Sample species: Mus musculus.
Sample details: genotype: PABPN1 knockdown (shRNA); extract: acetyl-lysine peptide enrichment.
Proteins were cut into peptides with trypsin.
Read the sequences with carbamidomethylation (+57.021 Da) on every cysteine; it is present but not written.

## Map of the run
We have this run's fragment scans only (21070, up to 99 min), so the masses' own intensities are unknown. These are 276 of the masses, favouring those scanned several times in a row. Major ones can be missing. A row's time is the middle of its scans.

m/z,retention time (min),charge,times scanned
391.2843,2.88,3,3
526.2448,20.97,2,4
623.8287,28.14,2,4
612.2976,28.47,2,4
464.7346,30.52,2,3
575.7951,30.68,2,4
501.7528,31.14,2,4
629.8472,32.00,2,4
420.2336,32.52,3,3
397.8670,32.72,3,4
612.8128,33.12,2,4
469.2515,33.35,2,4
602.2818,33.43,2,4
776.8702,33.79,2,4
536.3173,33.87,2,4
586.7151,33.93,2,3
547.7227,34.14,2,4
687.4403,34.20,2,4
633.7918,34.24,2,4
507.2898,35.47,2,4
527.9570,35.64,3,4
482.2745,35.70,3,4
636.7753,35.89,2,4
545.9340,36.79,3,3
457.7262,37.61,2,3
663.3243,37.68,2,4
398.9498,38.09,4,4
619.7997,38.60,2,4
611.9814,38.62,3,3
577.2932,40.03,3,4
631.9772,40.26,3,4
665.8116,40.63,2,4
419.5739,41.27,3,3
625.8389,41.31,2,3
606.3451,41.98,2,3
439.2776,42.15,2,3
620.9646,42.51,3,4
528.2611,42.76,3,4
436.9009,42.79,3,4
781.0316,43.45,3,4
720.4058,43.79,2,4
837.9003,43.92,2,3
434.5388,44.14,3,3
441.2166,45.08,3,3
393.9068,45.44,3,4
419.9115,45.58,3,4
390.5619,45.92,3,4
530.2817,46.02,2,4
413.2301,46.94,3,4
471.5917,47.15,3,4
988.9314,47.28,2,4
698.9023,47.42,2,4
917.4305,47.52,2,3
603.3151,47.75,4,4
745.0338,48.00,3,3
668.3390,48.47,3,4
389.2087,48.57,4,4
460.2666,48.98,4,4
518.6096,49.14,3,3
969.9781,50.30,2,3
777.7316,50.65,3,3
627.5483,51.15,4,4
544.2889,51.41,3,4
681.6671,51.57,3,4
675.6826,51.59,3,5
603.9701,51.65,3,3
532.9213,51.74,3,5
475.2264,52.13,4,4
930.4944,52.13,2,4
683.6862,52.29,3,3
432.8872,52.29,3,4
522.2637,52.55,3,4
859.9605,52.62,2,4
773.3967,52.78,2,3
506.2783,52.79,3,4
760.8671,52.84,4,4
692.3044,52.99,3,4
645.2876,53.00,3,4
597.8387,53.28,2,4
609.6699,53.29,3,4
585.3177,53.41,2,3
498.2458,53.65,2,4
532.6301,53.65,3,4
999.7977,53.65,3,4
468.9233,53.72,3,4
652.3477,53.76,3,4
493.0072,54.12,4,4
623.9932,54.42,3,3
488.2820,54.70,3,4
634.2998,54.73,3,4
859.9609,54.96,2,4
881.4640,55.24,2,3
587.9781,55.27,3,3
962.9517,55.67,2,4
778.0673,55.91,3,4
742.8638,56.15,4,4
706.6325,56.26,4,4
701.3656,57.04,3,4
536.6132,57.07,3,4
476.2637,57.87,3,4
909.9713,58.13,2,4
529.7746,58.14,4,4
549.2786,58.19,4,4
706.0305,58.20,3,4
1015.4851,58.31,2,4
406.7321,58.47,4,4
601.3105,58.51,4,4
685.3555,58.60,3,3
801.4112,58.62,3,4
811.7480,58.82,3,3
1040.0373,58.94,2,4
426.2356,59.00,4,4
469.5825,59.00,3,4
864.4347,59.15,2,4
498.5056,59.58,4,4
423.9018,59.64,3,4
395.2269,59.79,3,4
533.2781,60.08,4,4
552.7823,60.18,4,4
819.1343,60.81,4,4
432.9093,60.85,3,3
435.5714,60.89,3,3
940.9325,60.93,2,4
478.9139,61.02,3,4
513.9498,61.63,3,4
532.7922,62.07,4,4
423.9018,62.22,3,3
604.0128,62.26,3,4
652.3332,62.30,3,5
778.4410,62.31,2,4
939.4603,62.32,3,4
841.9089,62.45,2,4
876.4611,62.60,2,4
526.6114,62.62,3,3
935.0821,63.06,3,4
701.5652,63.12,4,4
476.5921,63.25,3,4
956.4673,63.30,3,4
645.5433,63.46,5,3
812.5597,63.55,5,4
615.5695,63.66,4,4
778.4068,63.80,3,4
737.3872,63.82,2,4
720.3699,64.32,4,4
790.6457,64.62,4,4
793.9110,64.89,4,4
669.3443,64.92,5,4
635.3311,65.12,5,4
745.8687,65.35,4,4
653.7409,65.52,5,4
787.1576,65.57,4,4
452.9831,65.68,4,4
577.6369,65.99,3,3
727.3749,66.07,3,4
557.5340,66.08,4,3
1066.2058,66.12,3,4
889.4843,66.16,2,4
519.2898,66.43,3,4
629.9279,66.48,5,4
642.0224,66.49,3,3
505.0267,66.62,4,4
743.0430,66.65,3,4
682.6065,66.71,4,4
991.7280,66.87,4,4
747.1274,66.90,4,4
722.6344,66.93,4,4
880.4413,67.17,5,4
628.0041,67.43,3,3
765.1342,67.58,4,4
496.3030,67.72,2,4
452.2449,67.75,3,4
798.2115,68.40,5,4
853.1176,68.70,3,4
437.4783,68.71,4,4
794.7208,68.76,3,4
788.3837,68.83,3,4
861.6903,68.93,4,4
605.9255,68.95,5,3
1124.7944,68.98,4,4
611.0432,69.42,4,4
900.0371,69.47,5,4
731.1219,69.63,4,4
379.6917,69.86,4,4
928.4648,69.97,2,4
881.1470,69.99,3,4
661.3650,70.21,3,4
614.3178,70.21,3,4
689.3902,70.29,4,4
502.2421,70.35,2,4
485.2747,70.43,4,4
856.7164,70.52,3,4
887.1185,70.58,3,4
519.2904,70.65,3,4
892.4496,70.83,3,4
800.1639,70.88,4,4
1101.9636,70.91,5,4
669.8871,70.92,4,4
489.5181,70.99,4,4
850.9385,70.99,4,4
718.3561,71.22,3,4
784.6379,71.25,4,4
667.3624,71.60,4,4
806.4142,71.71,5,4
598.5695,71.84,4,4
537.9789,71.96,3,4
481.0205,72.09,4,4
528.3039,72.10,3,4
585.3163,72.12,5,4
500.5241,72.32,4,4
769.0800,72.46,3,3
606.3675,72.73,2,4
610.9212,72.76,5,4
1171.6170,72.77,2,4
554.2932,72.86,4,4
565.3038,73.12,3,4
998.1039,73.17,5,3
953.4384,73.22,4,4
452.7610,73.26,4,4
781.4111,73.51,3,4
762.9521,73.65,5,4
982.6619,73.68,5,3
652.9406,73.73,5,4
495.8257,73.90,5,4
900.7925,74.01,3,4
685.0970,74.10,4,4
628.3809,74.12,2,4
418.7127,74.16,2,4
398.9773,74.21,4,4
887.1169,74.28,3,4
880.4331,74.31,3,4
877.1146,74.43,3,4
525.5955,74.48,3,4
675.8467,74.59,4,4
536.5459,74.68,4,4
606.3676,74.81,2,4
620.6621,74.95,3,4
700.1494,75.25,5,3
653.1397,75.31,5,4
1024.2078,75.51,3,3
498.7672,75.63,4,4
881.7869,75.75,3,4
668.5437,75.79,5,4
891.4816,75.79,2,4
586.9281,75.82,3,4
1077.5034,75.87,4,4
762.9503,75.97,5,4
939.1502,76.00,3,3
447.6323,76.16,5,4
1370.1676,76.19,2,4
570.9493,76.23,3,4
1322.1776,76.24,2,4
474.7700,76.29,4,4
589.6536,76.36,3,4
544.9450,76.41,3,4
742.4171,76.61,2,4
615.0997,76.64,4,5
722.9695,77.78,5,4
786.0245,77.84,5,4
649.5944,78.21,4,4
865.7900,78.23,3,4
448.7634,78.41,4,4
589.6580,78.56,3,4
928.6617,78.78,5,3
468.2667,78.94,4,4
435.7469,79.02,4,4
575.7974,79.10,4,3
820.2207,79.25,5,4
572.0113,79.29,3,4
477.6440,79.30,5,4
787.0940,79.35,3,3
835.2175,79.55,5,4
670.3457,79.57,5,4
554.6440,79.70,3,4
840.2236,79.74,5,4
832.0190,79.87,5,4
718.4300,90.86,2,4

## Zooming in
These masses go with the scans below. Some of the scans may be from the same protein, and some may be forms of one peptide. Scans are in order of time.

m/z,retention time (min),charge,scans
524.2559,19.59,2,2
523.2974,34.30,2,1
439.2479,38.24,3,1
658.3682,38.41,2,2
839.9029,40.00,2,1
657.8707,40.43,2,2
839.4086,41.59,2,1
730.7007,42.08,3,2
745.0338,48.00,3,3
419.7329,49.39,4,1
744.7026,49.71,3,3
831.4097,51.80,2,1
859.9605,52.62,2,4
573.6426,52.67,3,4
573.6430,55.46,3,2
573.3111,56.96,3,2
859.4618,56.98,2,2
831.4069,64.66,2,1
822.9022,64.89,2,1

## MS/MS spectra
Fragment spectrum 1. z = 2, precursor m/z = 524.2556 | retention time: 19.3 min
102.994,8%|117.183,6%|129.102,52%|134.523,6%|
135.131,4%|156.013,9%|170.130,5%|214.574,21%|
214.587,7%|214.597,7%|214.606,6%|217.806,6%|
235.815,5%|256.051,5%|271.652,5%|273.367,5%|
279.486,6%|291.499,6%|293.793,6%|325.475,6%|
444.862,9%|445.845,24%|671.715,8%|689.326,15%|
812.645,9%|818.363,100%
Assignment: TKEEEQQR
ID confidence: low
Other possibilities: none close
Protein: Myosin-4 (Myh4, Q5SX39) (or a close relative), if the peptide is right
Fragment ions: 818.36 (y6), 689.33 (y5)

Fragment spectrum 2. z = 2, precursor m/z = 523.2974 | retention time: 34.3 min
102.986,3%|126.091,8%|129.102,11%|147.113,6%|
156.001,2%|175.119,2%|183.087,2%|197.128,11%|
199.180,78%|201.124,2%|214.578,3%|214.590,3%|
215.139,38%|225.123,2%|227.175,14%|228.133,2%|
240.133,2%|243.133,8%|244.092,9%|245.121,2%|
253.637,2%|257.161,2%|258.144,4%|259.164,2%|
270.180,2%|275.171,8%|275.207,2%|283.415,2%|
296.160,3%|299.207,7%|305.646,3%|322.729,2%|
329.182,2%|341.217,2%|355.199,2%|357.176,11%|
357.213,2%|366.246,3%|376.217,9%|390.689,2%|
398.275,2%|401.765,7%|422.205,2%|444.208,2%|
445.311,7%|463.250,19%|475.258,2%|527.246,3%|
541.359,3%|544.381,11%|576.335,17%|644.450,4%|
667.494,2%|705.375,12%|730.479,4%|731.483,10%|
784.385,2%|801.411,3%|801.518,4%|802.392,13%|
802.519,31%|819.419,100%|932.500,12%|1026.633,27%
Assignment: LINELSTQK
ID confidence: very high
Other possibilities: none close
Protein: Myosin-4 (Myh4, Q5SX39)
Fragment ions: 819.42 (y7), 199.18 (a2), 215.14 (EL-CO internal), 463.25 (y4), 576.34 (y5), 227.18 (b2), 802.39 (y7-NH3), 932.50 (y8), 705.38 (y6), 357.18 (INE internal), 129.10 (y1-H2O), 244.09 (NE internal), 376.22 (y3), 275.17 (y2), 243.13 (EL internal), 147.11 (y1), 258.14 (y2-NH3), 801.41 (y7-H2O), 225.12 (EL-H2O internal), 228.13 (IN internal), 444.21 (NELS internal), 201.12 (LS internal), 257.16 (y2-H2O), 341.22 (b3)

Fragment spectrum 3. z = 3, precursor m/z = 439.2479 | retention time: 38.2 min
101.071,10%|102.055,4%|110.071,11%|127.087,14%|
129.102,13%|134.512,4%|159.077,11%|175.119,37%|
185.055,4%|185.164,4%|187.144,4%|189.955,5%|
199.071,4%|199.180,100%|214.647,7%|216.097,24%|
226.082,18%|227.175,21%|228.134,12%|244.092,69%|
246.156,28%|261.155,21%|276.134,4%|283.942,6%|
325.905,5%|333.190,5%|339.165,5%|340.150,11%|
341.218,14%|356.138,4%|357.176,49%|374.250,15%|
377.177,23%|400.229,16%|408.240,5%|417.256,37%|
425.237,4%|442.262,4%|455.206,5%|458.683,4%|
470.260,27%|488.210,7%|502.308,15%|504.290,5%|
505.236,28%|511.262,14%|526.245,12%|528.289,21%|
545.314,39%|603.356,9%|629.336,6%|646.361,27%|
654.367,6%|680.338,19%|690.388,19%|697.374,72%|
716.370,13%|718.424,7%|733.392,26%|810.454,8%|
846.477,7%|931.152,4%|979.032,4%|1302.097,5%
Against scan 2, the neutral mass is about 270.14 Da heavier. The peaks in common include scan 2's b2 and b3. Moved by the same mass: that scan's y1 to 417.26 (y3 here), y2 to 545.31 (y4 here), y3 to 646.36 (y5 here), y4 to 733.39 (y6 here), y5 to 846.48 (y7 here).
Assignment: LINELSTQK(+43.01)AR
ID confidence: high
Other possibilities: none close
Protein: Myosin-4 (Myh4, Q5SX39)
Fragment ions: 199.18 (a2), 244.09 (NE internal), 357.18 (INE internal), 545.31 (y4), 417.26 (y3), 175.12 (y1), 246.16 (y2), 470.26 (b4), 646.36 (y5), 733.39 (y6), 216.10 (NE-CO internal), 528.29 (y4-NH3), 227.18 (b2), 226.08 (NE-H2O internal), 400.23 (y3-NH3), 341.22 (b3), 716.37 (y6-NH3), 228.13 (IN internal), 101.07 (imm(Q)), 846.48 (y7), 629.34 (y5-NH3), 339.17 (INE-H2O internal), 102.06 (imm(E)), 442.26 (a4)

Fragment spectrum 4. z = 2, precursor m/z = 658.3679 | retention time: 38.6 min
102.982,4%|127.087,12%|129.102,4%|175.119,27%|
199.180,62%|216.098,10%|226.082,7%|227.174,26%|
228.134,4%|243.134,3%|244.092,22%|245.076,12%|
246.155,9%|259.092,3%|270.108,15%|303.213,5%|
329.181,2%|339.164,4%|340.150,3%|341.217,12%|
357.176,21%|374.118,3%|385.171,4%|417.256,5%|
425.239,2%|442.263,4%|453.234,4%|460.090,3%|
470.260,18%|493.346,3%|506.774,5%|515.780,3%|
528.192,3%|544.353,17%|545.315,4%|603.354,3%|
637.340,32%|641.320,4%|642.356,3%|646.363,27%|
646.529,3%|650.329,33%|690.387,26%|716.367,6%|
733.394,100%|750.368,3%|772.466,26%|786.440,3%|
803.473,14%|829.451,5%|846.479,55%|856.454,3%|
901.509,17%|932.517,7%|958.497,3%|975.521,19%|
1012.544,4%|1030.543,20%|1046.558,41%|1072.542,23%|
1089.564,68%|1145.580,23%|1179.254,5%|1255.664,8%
The same neutral mass as scan 3, at another charge and at about the same time. The peaks in common include that scan's b4, y1, y2, y3, y4, y5, y6 and y7.
Assignment: LINELSTQK(+43.01)AR
ID confidence: high
Other possibilities: none close
Protein: Myosin-4 (Myh4, Q5SX39)
Fragment ions: 733.39 (y6), 1089.56 (y9), 199.18 (a2), 846.48 (y7), 646.36 (y5), 175.12 (y1), 227.17 (b2), 1072.54 (y9-NH3), 244.09 (NE internal), 357.18 (INE internal), 975.52 (y8), 470.26 (b4), 341.22 (b3), 216.10 (NE-CO internal), 246.16 (y2), 226.08 (NE-H2O internal), 716.37 (y6-NH3), 829.45 (y7-NH3), 417.26 (y3), 228.13 (IN internal), 453.23 (b4-NH3), 339.16 (INE-H2O internal), 442.26 (a4), 545.32 (y4), 958.50 (y8-NH3), 243.13 (EL internal)

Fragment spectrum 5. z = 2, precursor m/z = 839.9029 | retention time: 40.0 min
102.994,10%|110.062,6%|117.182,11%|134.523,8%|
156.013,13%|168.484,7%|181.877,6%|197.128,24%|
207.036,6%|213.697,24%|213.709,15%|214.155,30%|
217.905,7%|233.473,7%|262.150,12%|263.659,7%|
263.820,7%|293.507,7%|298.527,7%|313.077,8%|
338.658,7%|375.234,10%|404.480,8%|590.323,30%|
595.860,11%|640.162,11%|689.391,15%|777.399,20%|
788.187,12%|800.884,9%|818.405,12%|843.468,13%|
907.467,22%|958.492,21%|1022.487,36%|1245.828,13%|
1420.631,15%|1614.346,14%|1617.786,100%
Assignment: QLDEK(+42.01)DAM(+15.99)VSQLSR picked at isotope +1
ID confidence: low
Other possibilities: Q(+0.98)LDEK(+42.01)DAM(+15.99)VSQLSR - very low
Protein: Myosin-4 (Myh4, Q5SX39)
Fragment ions (first sequence): 1022.49 (y9), 214.16 (a2), 590.32 (y5), 907.47 (y8), 958.49 (y9-CH4SO), 689.39 (y6), 843.47 (y8-CH4SO), 262.15 (y2), 375.23 (y3)

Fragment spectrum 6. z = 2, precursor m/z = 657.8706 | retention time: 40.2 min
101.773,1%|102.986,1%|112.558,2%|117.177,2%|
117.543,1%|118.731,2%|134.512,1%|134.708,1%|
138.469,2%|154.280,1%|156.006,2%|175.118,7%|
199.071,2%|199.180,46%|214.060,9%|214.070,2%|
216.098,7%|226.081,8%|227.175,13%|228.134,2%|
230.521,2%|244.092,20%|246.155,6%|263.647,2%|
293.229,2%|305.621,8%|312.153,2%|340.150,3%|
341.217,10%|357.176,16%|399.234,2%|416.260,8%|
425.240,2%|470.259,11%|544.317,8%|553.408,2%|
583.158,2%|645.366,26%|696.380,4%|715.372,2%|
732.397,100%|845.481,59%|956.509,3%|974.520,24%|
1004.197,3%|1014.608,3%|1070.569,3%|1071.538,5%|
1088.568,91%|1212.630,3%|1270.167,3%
Compared with scan 4, the neutral mass is about 0.99 Da lighter. The peaks in common include scan 4's b2, b3, b4, y1 and y2. Moved by the same mass: that scan's y3 to 416.26, y4 to 544.32, y5 to 645.37, y6 to 732.40, y7 to 845.48.
Assignment: LINELSTQK(+42.01)AR
ID confidence: very high
Other possibilities: none close
Protein: Myosin-4 (Myh4, Q5SX39)
Fragment ions: 732.40 (y6), 1088.57 (y9), 845.48 (y7), 199.18 (a2), 645.37 (y5), 974.52 (y8), 244.09 (NE internal), 357.18 (INE internal), 227.18 (b2), 470.26 (b4), 341.22 (b3), 544.32 (y4), 226.08 (NE-H2O internal), 416.26 (y3), 175.12 (y1), 216.10 (NE-CO internal), 246.16 (y2), 1071.54 (y9-NH3), 956.51 (y8-H2O), 715.37 (y6-NH3), 228.13 (IN internal), 399.23 (y3-NH3)

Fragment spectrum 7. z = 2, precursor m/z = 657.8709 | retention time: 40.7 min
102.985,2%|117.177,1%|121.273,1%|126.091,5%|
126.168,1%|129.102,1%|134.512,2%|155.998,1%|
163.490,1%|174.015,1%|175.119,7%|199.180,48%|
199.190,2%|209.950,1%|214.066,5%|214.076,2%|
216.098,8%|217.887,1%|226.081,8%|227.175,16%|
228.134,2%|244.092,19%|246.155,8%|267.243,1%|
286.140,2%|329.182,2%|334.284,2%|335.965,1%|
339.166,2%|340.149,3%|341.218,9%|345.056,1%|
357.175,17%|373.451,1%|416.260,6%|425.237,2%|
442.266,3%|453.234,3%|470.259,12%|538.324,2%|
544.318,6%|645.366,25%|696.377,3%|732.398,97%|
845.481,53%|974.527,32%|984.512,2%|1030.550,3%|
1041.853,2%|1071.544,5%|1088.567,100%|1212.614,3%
Same precursor as scan 6 and at about the same time. Shared peaks include scan 6's y2, y3, y4, y5, y6, y7, y8 and y9.
Assignment: LINELSTQK(+42.01)AR
ID confidence: very high
Other possibilities: none close
Protein: Myosin-4 (Myh4, Q5SX39)
Fragment ions: 1088.57 (y9), 732.40 (y6), 845.48 (y7), 199.18 (a2), 974.53 (y8), 645.37 (y5), 244.09 (NE internal), 357.18 (INE internal), 227.18 (b2), 470.26 (b4), 341.22 (b3), 246.16 (y2), 226.08 (NE-H2O internal), 216.10 (NE-CO internal), 175.12 (y1), 544.32 (y4), 416.26 (y3), 126.09 (imm(K(ac)-NH3)), 1071.54 (y9-NH3), 453.23 (b4-NH3), 442.27 (a4), 228.13 (IN internal), 339.17 (INE-H2O internal)

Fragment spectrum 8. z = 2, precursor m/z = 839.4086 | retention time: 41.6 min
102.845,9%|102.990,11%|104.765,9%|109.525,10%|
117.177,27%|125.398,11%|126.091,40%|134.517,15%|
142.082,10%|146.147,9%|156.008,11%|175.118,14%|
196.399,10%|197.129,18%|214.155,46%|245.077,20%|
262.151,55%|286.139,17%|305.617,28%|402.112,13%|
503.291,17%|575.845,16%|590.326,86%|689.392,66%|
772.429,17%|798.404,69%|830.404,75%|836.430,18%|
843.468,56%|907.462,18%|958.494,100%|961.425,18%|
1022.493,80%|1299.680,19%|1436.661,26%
Assignment: QLDEK(+42.01)DAM(+15.99)VSQLSR
ID confidence: very high
Other possibilities: none close
Protein: Myosin-4 (Myh4, Q5SX39)
Fragment ions: 958.49 (y9-CH4SO), 590.33 (y5), 1022.49 (y9), 830.40 (precursor-H2O++), 689.39 (y6), 843.47 (y8-CH4SO), 262.15 (y2), 214.16 (a2), 126.09 (imm(K(ac)-NH3)), 1436.66 (y12), 245.08 (DE internal), 907.46 (y8), 836.43 (y7), 286.14 (K(+42.01)D internal), 503.29 (y4), 772.43 (y7-CH4SO), 175.12 (y1)

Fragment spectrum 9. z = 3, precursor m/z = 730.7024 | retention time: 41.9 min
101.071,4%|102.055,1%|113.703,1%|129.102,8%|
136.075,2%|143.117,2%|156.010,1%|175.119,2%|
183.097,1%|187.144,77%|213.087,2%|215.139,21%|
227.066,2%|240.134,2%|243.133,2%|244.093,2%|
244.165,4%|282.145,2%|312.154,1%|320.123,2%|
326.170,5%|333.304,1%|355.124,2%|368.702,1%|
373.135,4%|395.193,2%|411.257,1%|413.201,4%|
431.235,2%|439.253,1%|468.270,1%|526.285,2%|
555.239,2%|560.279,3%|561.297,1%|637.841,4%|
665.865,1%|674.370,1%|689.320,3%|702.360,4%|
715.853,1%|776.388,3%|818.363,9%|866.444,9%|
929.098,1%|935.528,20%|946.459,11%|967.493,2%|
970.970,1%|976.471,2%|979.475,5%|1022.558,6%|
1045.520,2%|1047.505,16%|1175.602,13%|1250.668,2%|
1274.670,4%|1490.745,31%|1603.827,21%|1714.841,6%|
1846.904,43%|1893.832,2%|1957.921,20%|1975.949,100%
Assignment: TLEDQLSEVKTKEEEQQR
ID confidence: very high
Other possibilities: none close
Protein: Myosin-4 (Myh4, Q5SX39)
Fragment ions: 1975.95 (y16), 187.14 (a2), 1846.90 (y15), 1490.75 (y12), 215.14 (b2), 1603.83 (y13), 1047.51 (y8), 1175.60 (y9), 946.46 (y7), 818.36 (y6), 866.44 (y14++), 979.48 (y16-H2O++), 326.17 (b3-H2O), 1274.67 (y10), 702.36 (y11++), 637.84 (y10++), 373.14 (EDQ internal), 101.07 (imm(Q)), 689.32 (y5), 560.28 (y4), 355.12 (EDQ-H2O internal), 244.09 (DQ internal), 243.13 (LE internal), 175.12 (y1), 431.24 (y3), 102.06 (imm(E))

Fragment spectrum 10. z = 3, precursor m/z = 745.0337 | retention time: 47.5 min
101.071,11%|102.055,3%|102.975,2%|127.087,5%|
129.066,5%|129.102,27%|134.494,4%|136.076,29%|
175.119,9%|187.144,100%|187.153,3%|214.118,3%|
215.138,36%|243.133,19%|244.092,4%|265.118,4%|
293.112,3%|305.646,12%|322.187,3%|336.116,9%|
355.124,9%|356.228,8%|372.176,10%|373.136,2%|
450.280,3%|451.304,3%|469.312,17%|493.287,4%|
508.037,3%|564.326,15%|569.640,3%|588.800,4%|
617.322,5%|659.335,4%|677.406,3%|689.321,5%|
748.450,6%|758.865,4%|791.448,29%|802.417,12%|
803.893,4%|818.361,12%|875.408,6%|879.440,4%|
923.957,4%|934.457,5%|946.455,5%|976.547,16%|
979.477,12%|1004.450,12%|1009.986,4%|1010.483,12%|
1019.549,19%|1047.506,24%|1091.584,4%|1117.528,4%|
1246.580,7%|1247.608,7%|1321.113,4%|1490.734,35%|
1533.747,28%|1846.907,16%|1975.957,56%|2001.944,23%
Assignment: no confident match

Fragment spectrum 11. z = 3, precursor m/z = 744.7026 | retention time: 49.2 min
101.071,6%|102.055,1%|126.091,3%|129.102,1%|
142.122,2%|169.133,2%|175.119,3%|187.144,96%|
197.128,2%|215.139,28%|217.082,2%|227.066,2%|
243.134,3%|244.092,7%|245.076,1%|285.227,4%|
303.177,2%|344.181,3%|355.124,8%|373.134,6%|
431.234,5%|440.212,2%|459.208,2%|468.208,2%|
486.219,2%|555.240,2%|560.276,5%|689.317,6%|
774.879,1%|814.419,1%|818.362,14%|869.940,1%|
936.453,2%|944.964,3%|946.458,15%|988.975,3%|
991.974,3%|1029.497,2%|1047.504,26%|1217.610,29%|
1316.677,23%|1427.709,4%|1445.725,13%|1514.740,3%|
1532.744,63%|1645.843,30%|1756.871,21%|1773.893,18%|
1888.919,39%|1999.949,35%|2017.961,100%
Against scan 9, the neutral mass is about 42.00 Da heavier. Shared peaks include that scan's b2, y1, y3, y4, y5, y6, y7 and y8. Shifted by that mass: scan 9's y9 to 1217.61, y10 to 1316.68, y12 to 1532.74, y13 to 1645.84, y15 to 1888.92.
Assignment: TLEDQLSEVK(+42.01)TKEEEQQR
ID confidence: very high
Other possibilities: none close
Protein: Myosin-4 (Myh4, Q5SX39)
Fragment ions: 2017.96 (y16), 187.14 (a2), 1532.74 (y12), 1888.92 (y15), 1999.95 (y16-H2O), 1645.84 (y13), 1217.61 (y9), 215.14 (b2), 1047.50 (y8), 1316.68 (y10), 1756.87 (y14-NH3), 1773.89 (y14), 946.46 (y7), 818.36 (y6), 1445.73 (y11), 355.12 (EDQ-H2O internal), 244.09 (DQ internal), 689.32 (y5), 101.07 (imm(Q)), 373.13 (EDQ internal), 560.28 (y4), 431.23 (y3), 1427.71 (y11-H2O), 1514.74 (y12-H2O), 175.12 (y1), 944.96 (y15++), 126.09 (imm(K(ac)-NH3)), 344.18 (b3), 243.13 (LE internal), 936.45 (y15-NH3++), 227.07 (ED-H2O internal), 217.08 (SE internal), 486.22 (LEDQ internal), 1029.50 (b17++), 459.21 (b4), 197.13 (b2-H2O), 303.18 (y2), 245.08 (ED internal), 102.06 (imm(E)), 814.42 (y13-H2O++)

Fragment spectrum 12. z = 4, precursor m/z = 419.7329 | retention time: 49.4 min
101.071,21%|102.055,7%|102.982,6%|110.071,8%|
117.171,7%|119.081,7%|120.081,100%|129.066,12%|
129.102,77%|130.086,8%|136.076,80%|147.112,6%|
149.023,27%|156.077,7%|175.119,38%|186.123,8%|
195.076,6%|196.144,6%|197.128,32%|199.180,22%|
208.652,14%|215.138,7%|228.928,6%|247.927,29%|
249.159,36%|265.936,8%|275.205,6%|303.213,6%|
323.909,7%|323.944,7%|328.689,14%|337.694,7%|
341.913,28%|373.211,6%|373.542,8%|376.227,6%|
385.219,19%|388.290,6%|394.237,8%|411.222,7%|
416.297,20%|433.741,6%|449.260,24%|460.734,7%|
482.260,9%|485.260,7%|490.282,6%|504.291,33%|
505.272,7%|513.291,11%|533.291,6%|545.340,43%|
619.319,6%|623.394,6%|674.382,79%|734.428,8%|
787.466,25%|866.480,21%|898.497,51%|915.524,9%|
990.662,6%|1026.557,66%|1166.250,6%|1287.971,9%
Assignment: GKQAFTQQIEELKR
ID confidence: very high
Other possibilities: none close
Protein: Myosin-4 (Myh4, Q5SX39) (or a close relative)
Fragment ions: 120.08 (imm(F)), 674.38 (y5), 1026.56 (y8-NH3), 898.50 (y7-NH3), 545.34 (y4), 175.12 (y1), 787.47 (y6), 449.26 (y7-H2O++), 101.07 (imm(Q)), 416.30 (y3), 385.22 (b4), 328.69 (y5-H2O++), 208.65 (y3++), 513.29 (y8-H2O++), 915.52 (y7), 186.12 (b2), 394.24 (y6++), 485.26 (IEEL internal), 337.69 (y5++), 102.06 (imm(E)), 303.21 (y2)

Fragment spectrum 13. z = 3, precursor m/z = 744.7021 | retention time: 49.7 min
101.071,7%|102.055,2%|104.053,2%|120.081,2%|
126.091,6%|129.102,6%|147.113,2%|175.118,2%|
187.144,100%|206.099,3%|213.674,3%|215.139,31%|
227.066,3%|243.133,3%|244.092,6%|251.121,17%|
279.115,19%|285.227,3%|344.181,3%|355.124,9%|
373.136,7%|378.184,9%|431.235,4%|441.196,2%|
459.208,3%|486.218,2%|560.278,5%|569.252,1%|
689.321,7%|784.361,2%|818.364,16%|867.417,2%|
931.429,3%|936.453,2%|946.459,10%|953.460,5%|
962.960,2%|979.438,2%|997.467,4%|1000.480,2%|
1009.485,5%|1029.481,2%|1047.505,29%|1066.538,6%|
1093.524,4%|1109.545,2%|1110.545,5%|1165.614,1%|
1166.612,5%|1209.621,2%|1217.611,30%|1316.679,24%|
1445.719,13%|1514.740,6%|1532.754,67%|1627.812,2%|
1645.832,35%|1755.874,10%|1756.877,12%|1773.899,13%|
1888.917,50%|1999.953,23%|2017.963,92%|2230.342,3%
Same precursor as scan 11 and at about the same time. Recurring here: scan 11's y9, y10, y11, y12, y13, y14, y15 and y16.
Assignment: TLEDQLSEVK(+42.01)TKEEEQQR
ID confidence: very high
Other possibilities: none close
Protein: Myosin-4 (Myh4, Q5SX39)
Fragment ions: 187.14 (a2), 2017.96 (y16), 1532.75 (y12), 1888.92 (y15), 1645.83 (y13), 215.14 (b2), 1217.61 (y9), 1047.51 (y8), 1316.68 (y10), 1999.95 (y16-H2O), 818.36 (y6), 1773.90 (y14), 1445.72 (y11), 1756.88 (y14-NH3), 946.46 (y7), 1755.87 (y14-H2O), 355.12 (EDQ-H2O internal), 689.32 (y5), 101.07 (imm(Q)), 373.14 (EDQ internal), 244.09 (DQ internal), 126.09 (imm(K(ac)-NH3)), 1514.74 (y12-H2O), 560.28 (y4), 1009.49 (y16++), 431.24 (y3), 243.13 (LE internal), 344.18 (b3), 459.21 (b4), 486.22 (LEDQ internal), 441.20 (b4-H2O), 175.12 (y1), 102.06 (imm(E)), 1000.48 (y16-H2O++), 1627.81 (y13-H2O), 936.45 (y15-NH3++), 569.25 (b5-H2O)

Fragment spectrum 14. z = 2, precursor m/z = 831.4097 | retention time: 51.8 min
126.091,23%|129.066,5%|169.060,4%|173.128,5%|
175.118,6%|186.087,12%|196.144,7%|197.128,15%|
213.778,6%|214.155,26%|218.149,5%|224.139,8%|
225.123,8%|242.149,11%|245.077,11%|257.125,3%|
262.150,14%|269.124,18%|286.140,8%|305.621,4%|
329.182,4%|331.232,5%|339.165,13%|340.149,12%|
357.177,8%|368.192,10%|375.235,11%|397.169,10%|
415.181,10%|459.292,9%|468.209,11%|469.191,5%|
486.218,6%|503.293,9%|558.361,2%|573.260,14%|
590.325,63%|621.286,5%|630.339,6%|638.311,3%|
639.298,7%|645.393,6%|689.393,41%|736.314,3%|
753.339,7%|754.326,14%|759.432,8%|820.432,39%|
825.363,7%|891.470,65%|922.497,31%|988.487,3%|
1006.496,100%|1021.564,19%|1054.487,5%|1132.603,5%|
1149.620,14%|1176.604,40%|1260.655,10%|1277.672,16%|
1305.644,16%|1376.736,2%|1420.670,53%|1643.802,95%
Against scan 8, the neutral mass is about 16.00 Da lighter. Recurring here: that scan's y1, y2, y4, y5 and y6. Moved by the same mass: scan 8's y7 to 820.43, y8 to 891.47, y9 to 1006.50, y12 to 1420.67.
Assignment: QLDEK(+42.01)DAMVSQLSR
ID confidence: very high
Other possibilities: none close
Protein: Myosin-4 (Myh4, Q5SX39)
Fragment ions: 1006.50 (y9), 891.47 (y8), 590.33 (y5), 1420.67 (y12), 689.39 (y6), 1176.60 (y10), 820.43 (y7), 214.16 (a2), 126.09 (imm(K(ac)-NH3)), 1305.64 (y11), 262.15 (y2), 754.33 (b6-NH3), 339.17 (b3-H2O), 340.15 (b3-NH3), 242.15 (b2), 245.08 (DE internal), 375.24 (y3), 468.21 (b4-H2O), 415.18 (DEK(+42.01) internal), 397.17 (DEK(+42.01)-H2O internal), 503.29 (y4), 225.12 (b2-NH3), 357.18 (b3), 286.14 (K(+42.01)D internal), 224.14 (b2-H2O), 753.34 (b6-H2O), 825.36 (b7-NH3), 639.30 (b5-NH3), 175.12 (y1), 486.22 (b4), 469.19 (b4-NH3), 1054.49 (b9-H2O), 329.18 (a3), 638.31 (b5-H2O), 988.49 (y9-H2O)
Likely interfering peptide: GQTVQQVYNSVGALAK (2+), giving 186.09 (b2), 218.15 (y2), 331.23 (y3), 459.29 (y5), 558.36 (y6), 645.39 (y7), 759.43 (y8), 922.50 (y9), 1021.56 (y10), 1149.62 (y11)

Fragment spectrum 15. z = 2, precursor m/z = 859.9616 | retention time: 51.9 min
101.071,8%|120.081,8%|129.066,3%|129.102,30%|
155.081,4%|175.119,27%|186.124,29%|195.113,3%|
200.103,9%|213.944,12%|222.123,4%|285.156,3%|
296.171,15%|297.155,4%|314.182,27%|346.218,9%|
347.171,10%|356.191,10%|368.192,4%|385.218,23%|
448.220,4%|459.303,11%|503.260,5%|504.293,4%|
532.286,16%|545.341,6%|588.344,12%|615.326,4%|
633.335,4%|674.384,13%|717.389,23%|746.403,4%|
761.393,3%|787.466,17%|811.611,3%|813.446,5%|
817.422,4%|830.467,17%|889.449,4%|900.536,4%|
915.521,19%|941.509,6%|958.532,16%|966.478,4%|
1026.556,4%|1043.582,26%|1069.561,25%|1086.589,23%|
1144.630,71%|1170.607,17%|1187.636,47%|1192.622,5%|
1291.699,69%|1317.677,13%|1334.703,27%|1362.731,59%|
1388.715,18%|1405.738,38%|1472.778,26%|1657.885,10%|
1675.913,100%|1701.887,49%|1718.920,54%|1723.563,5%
Compared with scan 12, the neutral mass is about 43.01 Da heavier. The peaks in common include that scan's b2, b4 and y1. Shifted by that mass: scan 12's y2 to 346.22, y3 to 459.30, y4 to 588.34, y5 to 717.39, y6 to 830.47.
Assignment: GKQAFTQQIEELK(+43.01)R
ID confidence: high
Other possibilities: none close
Protein: Myosin-4 (Myh4, Q5SX39) (or a close relative)
Fragment ions: 1718.92 (precursor), 1187.64 (y9), 1405.74 (y11), 186.12 (b2), 175.12 (y1), 314.18 (b3), 1334.70 (y10), 1069.56 (y8-NH3), 385.22 (b4), 1086.59 (y8), 717.39 (y5), 1388.72 (y11-NH3), 1170.61 (y9-NH3), 830.47 (y6), 532.29 (b5), 958.53 (y7), 296.17 (b3-H2O), 1317.68 (y10-NH3), 588.34 (y4), 459.30 (y3), 347.17 (QAF internal), 346.22 (y2), 200.10 (QA internal), 120.08 (imm(F)), 101.07 (imm(Q)), 941.51 (y7-NH3), 813.45 (y6-NH3), 504.29 (a5), 615.33 (b6-H2O), 297.16 (b3-NH3), 889.45 (b8), 448.22 (QAFT internal), 633.34 (b6), 368.19 (b4-NH3), 761.39 (b7)

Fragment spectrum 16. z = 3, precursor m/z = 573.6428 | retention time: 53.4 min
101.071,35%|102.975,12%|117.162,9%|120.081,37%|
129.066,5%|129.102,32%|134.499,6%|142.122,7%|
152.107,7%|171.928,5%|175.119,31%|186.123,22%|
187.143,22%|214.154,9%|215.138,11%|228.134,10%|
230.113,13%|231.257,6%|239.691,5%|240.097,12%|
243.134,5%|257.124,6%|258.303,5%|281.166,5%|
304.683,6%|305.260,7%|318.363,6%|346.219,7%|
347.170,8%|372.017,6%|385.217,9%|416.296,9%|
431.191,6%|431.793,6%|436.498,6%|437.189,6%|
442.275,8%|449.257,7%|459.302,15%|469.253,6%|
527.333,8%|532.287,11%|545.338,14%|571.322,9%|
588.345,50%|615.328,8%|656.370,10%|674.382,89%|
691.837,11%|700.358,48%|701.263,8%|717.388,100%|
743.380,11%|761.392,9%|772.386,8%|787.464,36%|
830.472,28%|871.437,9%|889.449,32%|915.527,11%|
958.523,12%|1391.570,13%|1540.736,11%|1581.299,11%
Same neutral mass as scan 15, in a different charge state. Recurring here: scan 15's b8, y1, y2, y3, y4, y5, y6 and y7.
Assignment: GKQAFTQQIEELK(+43.01)R
ID confidence: high
Other possibilities: none close
Protein: Myosin-4 (Myh4, Q5SX39) (or a close relative)
Fragment ions: 717.39 (y5), 588.35 (y4), 700.36 (y5-NH3), 120.08 (imm(F)), 101.07 (imm(Q)), 889.45 (b8), 175.12 (y1), 830.47 (y6), 186.12 (b2), 459.30 (y3), 230.11 (TQ internal), 958.52 (y7), 532.29 (b5), 215.14 (IE-CO internal), 743.38 (b7-H2O), 871.44 (b8-H2O), 571.32 (y4-NH3), 761.39 (b7), 385.22 (b4), 615.33 (b6-H2O), 442.28 (y3-NH3), 347.17 (QAF internal), 346.22 (y2), 469.25 (y11+++), 257.12 (QQ internal), 243.13 (IE internal)

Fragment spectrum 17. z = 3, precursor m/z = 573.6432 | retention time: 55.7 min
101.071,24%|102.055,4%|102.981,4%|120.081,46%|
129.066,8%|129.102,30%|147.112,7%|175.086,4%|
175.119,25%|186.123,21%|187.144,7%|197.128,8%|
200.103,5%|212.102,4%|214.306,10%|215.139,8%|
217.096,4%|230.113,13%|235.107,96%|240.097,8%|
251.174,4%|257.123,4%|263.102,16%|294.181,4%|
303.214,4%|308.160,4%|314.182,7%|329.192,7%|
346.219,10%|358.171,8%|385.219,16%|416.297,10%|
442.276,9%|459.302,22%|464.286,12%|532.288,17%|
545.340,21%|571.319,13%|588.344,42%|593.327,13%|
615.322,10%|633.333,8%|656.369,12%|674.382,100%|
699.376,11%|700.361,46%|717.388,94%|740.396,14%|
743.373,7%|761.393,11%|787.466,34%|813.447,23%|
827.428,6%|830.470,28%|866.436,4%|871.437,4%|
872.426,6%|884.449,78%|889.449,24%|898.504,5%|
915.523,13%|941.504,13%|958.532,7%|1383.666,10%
Same neutral mass as scan 15, in a different charge state, but 4 min later. The peaks in common include that scan's b8, y1, y2, y3, y4, y5, y6 and y7.
Assignment: GKQAFTQQIEELK(+43.01)R
ID confidence: high
Other possibilities: none close
Protein: Myosin-4 (Myh4, Q5SX39) (or a close relative)
Fragment ions: 717.39 (y5), 120.08 (imm(F)), 700.36 (y5-NH3), 588.34 (y4), 830.47 (y6), 175.12 (y1), 101.07 (imm(Q)), 889.45 (b8), 813.45 (y6-NH3), 459.30 (y3), 186.12 (b2), 532.29 (b5), 385.22 (b4), 941.50 (y7-NH3), 571.32 (y4-NH3), 230.11 (TQ internal), 761.39 (b7), 699.38 (y5-H2O), 346.22 (y2), 615.32 (b6-H2O), 442.28 (y3-NH3), 633.33 (b6), 358.17 (TQQ internal), 329.19 (y2-NH3), 958.53 (y7), 314.18 (b3), 872.43 (b8-NH3), 200.10 (QA internal), 257.12 (QQ internal), 102.06 (imm(E)), 212.10 (TQ-H2O internal), 871.44 (b8-H2O)

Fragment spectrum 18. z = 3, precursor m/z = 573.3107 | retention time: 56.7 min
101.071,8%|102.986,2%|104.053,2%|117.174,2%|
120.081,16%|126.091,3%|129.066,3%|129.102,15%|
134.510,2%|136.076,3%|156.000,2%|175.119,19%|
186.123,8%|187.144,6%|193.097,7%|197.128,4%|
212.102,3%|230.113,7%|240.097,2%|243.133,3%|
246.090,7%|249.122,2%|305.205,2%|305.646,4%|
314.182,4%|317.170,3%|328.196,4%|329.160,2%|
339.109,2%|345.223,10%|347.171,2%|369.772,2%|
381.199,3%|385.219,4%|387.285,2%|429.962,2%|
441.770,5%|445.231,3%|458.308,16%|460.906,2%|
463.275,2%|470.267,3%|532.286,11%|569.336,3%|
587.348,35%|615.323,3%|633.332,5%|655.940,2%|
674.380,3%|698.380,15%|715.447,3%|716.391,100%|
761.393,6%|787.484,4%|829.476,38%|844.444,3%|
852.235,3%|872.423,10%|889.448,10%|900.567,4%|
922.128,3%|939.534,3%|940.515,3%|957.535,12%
Against scan 12, the neutral mass is about 42.01 Da heavier. The peaks in common include scan 12's b2, b4 and y1. Moved by the same mass: that scan's y2 to 345.22, y3 to 458.31, y4 to 587.35, y5 to 716.39, y6 to 829.48.
Assignment: GKQAFTQQIEELK(+42.01)R
ID confidence: very high
Other possibilities: none close
Protein: Myosin-4 (Myh4, Q5SX39) (or a close relative)
Fragment ions: 716.39 (y5), 829.48 (y6), 587.35 (y4), 175.12 (y1), 458.31 (y3), 120.08 (imm(F)), 698.38 (y5-H2O), 957.54 (y7), 532.29 (b5), 345.22 (y2), 889.45 (b8), 872.42 (b8-NH3), 101.07 (imm(Q)), 186.12 (b2), 230.11 (TQ internal), 761.39 (b7), 633.33 (b6), 314.18 (b3), 385.22 (b4), 328.20 (y2-NH3), 126.09 (imm(K(ac)-NH3)), 381.20 (b7++), 212.10 (TQ-H2O internal), 445.23 (b8++), 470.27 (y7-H2O++), 317.17 (b6++), 243.13 (IE internal), 940.52 (y7-NH3), 615.32 (b6-H2O), 569.34 (y4-H2O), 347.17 (QAF internal), 249.12 (FT internal)

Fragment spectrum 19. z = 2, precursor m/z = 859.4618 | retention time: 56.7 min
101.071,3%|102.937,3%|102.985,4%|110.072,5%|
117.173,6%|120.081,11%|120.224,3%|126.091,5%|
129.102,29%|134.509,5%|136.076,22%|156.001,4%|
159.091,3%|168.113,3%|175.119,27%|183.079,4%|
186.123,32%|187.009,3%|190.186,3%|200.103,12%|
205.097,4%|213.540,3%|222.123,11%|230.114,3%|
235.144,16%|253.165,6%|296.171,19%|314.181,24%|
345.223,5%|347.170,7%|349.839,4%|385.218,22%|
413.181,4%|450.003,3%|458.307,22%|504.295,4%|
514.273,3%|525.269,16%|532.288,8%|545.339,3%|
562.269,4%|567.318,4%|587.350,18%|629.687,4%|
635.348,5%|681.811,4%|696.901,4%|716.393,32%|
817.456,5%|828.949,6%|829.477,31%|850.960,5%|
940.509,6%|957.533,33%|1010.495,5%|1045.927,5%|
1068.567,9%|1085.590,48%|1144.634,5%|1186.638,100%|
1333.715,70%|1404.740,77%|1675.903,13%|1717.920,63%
Same neutral mass as scan 18, at another charge and at about the same time. The peaks in common include that scan's b5, y1, y2, y3, y4, y5, y6 and y7.
Assignment: GKQAFTQQIEELK(+42.01)R
ID confidence: very high
Other possibilities: none close
Protein: Myosin-4 (Myh4, Q5SX39) (or a close relative)
Fragment ions: 1186.64 (y9), 1404.74 (y11), 1333.72 (y10), 1717.92 (precursor), 1085.59 (y8), 957.53 (y7), 716.39 (y5), 186.12 (b2), 829.48 (y6), 175.12 (y1), 314.18 (b3), 385.22 (b4), 458.31 (y3), 296.17 (b3-H2O), 587.35 (y4), 200.10 (QA internal), 120.08 (imm(F)), 1068.57 (y8-NH3), 532.29 (b5), 347.17 (QAF internal), 940.51 (y7-NH3), 126.09 (imm(K(ac)-NH3)), 345.22 (y2), 504.30 (a5), 230.11 (TQ internal), 514.27 (b5-H2O), 101.07 (imm(Q)), 168.11 (b2-H2O)

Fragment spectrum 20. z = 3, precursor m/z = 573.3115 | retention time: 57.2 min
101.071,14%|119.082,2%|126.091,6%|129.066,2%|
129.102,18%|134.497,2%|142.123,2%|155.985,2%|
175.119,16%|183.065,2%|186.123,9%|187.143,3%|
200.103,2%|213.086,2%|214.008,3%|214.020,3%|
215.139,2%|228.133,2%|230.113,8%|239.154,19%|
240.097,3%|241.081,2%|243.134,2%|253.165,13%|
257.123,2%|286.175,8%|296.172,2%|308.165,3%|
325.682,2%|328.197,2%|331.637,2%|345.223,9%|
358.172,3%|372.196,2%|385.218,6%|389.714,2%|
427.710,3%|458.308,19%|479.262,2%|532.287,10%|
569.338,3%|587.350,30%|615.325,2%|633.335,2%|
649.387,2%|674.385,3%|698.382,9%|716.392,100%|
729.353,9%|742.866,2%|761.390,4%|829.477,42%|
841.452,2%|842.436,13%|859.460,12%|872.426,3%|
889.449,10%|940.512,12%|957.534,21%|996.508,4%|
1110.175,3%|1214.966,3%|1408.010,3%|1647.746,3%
The same precursor as scan 18 and at about the same time. Shared peaks include scan 18's b8, y1, y2, y3, y4, y5, y6 and y7.
Assignment: GKQAFTQQIEELK(+42.01)R
ID confidence: very high
Other possibilities: none close
Protein: Myosin-4 (Myh4, Q5SX39) (or a close relative)
Fragment ions: 716.39 (y5), 829.48 (y6), 587.35 (y4), 957.53 (y7), 458.31 (y3), 175.12 (y1), 101.07 (imm(Q)), 859.46 (precursor++), 940.51 (y7-NH3), 532.29 (b5), 889.45 (b8), 698.38 (y5-H2O), 345.22 (y2), 186.12 (b2), 230.11 (TQ internal), 385.22 (b4), 126.09 (imm(K(ac)-NH3)), 761.39 (b7), 308.17 (b6-H2O++), 358.17 (TQQ internal), 872.43 (b8-NH3), 569.34 (y4-H2O), 215.14 (IE-CO internal), 372.20 (b7-H2O++), 615.33 (b6-H2O), 328.20 (y2-NH3), 633.34 (b6), 257.12 (QQ internal), 243.13 (IE internal), 296.17 (b3-H2O), 200.10 (QA internal)

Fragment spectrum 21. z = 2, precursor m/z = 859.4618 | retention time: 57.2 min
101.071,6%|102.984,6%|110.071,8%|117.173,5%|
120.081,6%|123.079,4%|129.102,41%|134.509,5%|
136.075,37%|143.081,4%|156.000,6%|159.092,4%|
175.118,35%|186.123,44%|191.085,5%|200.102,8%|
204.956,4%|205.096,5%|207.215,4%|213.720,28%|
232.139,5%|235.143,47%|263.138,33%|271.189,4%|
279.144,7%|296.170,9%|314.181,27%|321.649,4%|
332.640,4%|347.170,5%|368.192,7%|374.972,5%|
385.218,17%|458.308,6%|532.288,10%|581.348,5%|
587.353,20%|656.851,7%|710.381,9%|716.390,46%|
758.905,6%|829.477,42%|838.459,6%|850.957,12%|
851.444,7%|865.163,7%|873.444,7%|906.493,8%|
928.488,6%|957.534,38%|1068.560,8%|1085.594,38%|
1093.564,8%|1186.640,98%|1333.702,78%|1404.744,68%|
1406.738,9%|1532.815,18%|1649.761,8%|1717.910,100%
The same precursor as scan 19 and at about the same time. The peaks in common include scan 19's y4, y5, y6, y7, y8, y9, y10 and y11.
Assignment: GKQAFTQQIEELK(+42.01)R
ID confidence: very high
Other possibilities: none close
Protein: Myosin-4 (Myh4, Q5SX39) (or a close relative)
Fragment ions: 1717.91 (precursor), 1186.64 (y9), 1333.70 (y10), 1404.74 (y11), 716.39 (y5), 186.12 (b2), 829.48 (y6), 957.53 (y7), 1085.59 (y8), 175.12 (y1), 314.18 (b3), 587.35 (y4), 1532.82 (y12), 385.22 (b4), 850.96 (precursor-NH3++), 532.29 (b5), 296.17 (b3-H2O), 200.10 (QA internal), 1068.56 (y8-NH3), 368.19 (b4-NH3), 101.07 (imm(Q)), 120.08 (imm(F)), 458.31 (y3), 347.17 (QAF internal)

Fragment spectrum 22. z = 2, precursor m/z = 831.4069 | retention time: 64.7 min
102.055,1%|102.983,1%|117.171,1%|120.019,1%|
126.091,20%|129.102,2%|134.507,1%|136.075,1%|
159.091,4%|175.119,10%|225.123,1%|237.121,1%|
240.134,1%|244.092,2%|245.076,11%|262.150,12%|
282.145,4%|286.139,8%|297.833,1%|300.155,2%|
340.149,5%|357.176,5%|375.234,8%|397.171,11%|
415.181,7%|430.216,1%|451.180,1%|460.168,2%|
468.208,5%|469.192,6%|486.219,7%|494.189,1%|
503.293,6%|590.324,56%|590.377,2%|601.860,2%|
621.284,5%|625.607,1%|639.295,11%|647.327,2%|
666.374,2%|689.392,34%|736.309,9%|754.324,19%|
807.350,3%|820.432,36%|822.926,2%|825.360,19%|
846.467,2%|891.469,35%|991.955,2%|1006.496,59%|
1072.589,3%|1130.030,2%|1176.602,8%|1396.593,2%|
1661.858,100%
Same precursor as scan 14, but 13 min later. Recurring here: that scan's y3, y4, y5, y6, y7, y8, y9 and y10.
Assignment: QLDEK(+42.01)DAMVSQLSR
ID confidence: very high
Other possibilities: none close
Protein: Myosin-4 (Myh4, Q5SX39)
Fragment ions: 1006.50 (y9), 590.32 (y5), 820.43 (y7), 891.47 (y8), 689.39 (y6), 126.09 (imm(K(ac)-NH3)), 754.32 (b6-NH3), 825.36 (b7-NH3), 262.15 (y2), 397.17 (DEK(+42.01)-H2O internal), 245.08 (DE internal), 639.30 (b5-NH3), 175.12 (y1), 1176.60 (y10), 375.23 (y3), 286.14 (K(+42.01)D internal), 415.18 (DEK(+42.01) internal), 486.22 (b4), 469.19 (b4-NH3), 503.29 (y4), 468.21 (b4-H2O), 357.18 (b3), 340.15 (b3-NH3), 282.15 (EK(+42.01)-H2O internal), 300.16 (EK(+42.01) internal), 102.06 (imm(E)), 225.12 (b2-NH3)

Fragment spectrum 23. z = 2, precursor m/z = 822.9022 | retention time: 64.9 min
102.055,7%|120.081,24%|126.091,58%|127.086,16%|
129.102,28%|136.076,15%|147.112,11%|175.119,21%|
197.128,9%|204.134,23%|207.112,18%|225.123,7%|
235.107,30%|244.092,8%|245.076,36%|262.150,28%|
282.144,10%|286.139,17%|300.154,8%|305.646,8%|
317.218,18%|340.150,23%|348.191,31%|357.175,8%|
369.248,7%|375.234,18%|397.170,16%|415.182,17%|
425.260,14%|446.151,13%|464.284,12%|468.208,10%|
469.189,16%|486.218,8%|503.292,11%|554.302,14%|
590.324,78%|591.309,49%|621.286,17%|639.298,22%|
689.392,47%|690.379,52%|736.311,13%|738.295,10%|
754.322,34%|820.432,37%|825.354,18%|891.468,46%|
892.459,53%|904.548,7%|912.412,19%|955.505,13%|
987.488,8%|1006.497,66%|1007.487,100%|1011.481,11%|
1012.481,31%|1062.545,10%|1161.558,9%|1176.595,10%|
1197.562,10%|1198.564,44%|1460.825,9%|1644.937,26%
Against scan 22, the neutral mass is about 17.01 Da lighter. The peaks in common include scan 22's y3, y4, y5, y6, y7, y8, y9 and y10.
Assignment: (-17.03)-QLDEK(+42.01)DAMVSQLSR
ID confidence: high
Other possibilities: none close
Protein: Myosin-4 (Myh4, Q5SX39)
Fragment ions: 590.32 (y5), 1006.50 (y9), 126.09 (imm(K(ac)-NH3)), 689.39 (y6), 891.47 (y8), 820.43 (y7), 754.32 (b6), 262.15 (y2), 340.15 (b3), 639.30 (b5), 175.12 (y1), 375.23 (y3), 207.11 (b2-H2O), 825.35 (b7), 621.29 (b5-H2O), 415.18 (DEK(+42.01) internal), 469.19 (b4), 397.17 (DEK(+42.01)-H2O internal), 736.31 (b6-H2O), 503.29 (y4), 1176.60 (y10), 197.13 (a2), 357.18 (K(+42.01)DA internal), 486.22 (EK(+42.01)DA internal), 225.12 (b2), 102.06 (imm(E))
Likely interfering peptide: SFLVWVNEEDHLR (2+), giving 235.11 (b2), 348.19 (b3), 425.26 (y3), 912.41 (y7), 1011.48 (y8), 1197.56 (y9)

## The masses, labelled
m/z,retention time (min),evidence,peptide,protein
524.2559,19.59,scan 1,TKEEEQQR (uncertain),"Myh4 (or a close relative), if the peptide is right"
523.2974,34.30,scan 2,LINELSTQK,Myh4
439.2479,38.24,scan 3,LINELSTQK(+43.01)AR,Myh4
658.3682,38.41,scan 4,LINELSTQK(+43.01)AR,Myh4
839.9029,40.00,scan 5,QLDEK(+42.01)DAM(+15.99)VSQLSR picked at isotope +1 (uncertain),Myh4
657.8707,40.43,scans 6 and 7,LINELSTQK(+42.01)AR,Myh4
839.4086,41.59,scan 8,QLDEK(+42.01)DAM(+15.99)VSQLSR,Myh4
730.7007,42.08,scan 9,TLEDQLSEVKTKEEEQQR,Myh4
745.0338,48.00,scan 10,unassigned,-
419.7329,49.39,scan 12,GKQAFTQQIEELKR,Myh4 (or a close relative)
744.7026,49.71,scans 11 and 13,TLEDQLSEVK(+42.01)TKEEEQQR,Myh4
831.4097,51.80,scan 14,QLDEK(+42.01)DAMVSQLSR,Myh4
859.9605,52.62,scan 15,GKQAFTQQIEELK(+43.01)R,Myh4 (or a close relative)
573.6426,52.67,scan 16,GKQAFTQQIEELK(+43.01)R,Myh4 (or a close relative)
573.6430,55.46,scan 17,GKQAFTQQIEELK(+43.01)R,Myh4 (or a close relative)
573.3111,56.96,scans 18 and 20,GKQAFTQQIEELK(+42.01)R,Myh4 (or a close relative)
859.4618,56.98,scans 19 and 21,GKQAFTQQIEELK(+42.01)R,Myh4 (or a close relative)
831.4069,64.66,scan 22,QLDEK(+42.01)DAMVSQLSR,Myh4
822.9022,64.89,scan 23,(-17.03)-QLDEK(+42.01)DAMVSQLSR,Myh4

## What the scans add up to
- Scans 2, 3, 4, 5, 6, 7, 8, 9, 11, 12, 13, 14, 15, 16, 17, 18, 19, 20, 21, 22 and 23: 5 peptides of Myosin-4 (Myh4, Q5SX39). These scans cover residues 1255-1283 and 1294-1321 of its 1939 residues. 1 of the peptides could also come from a close relative. Scan 1 may belong here too.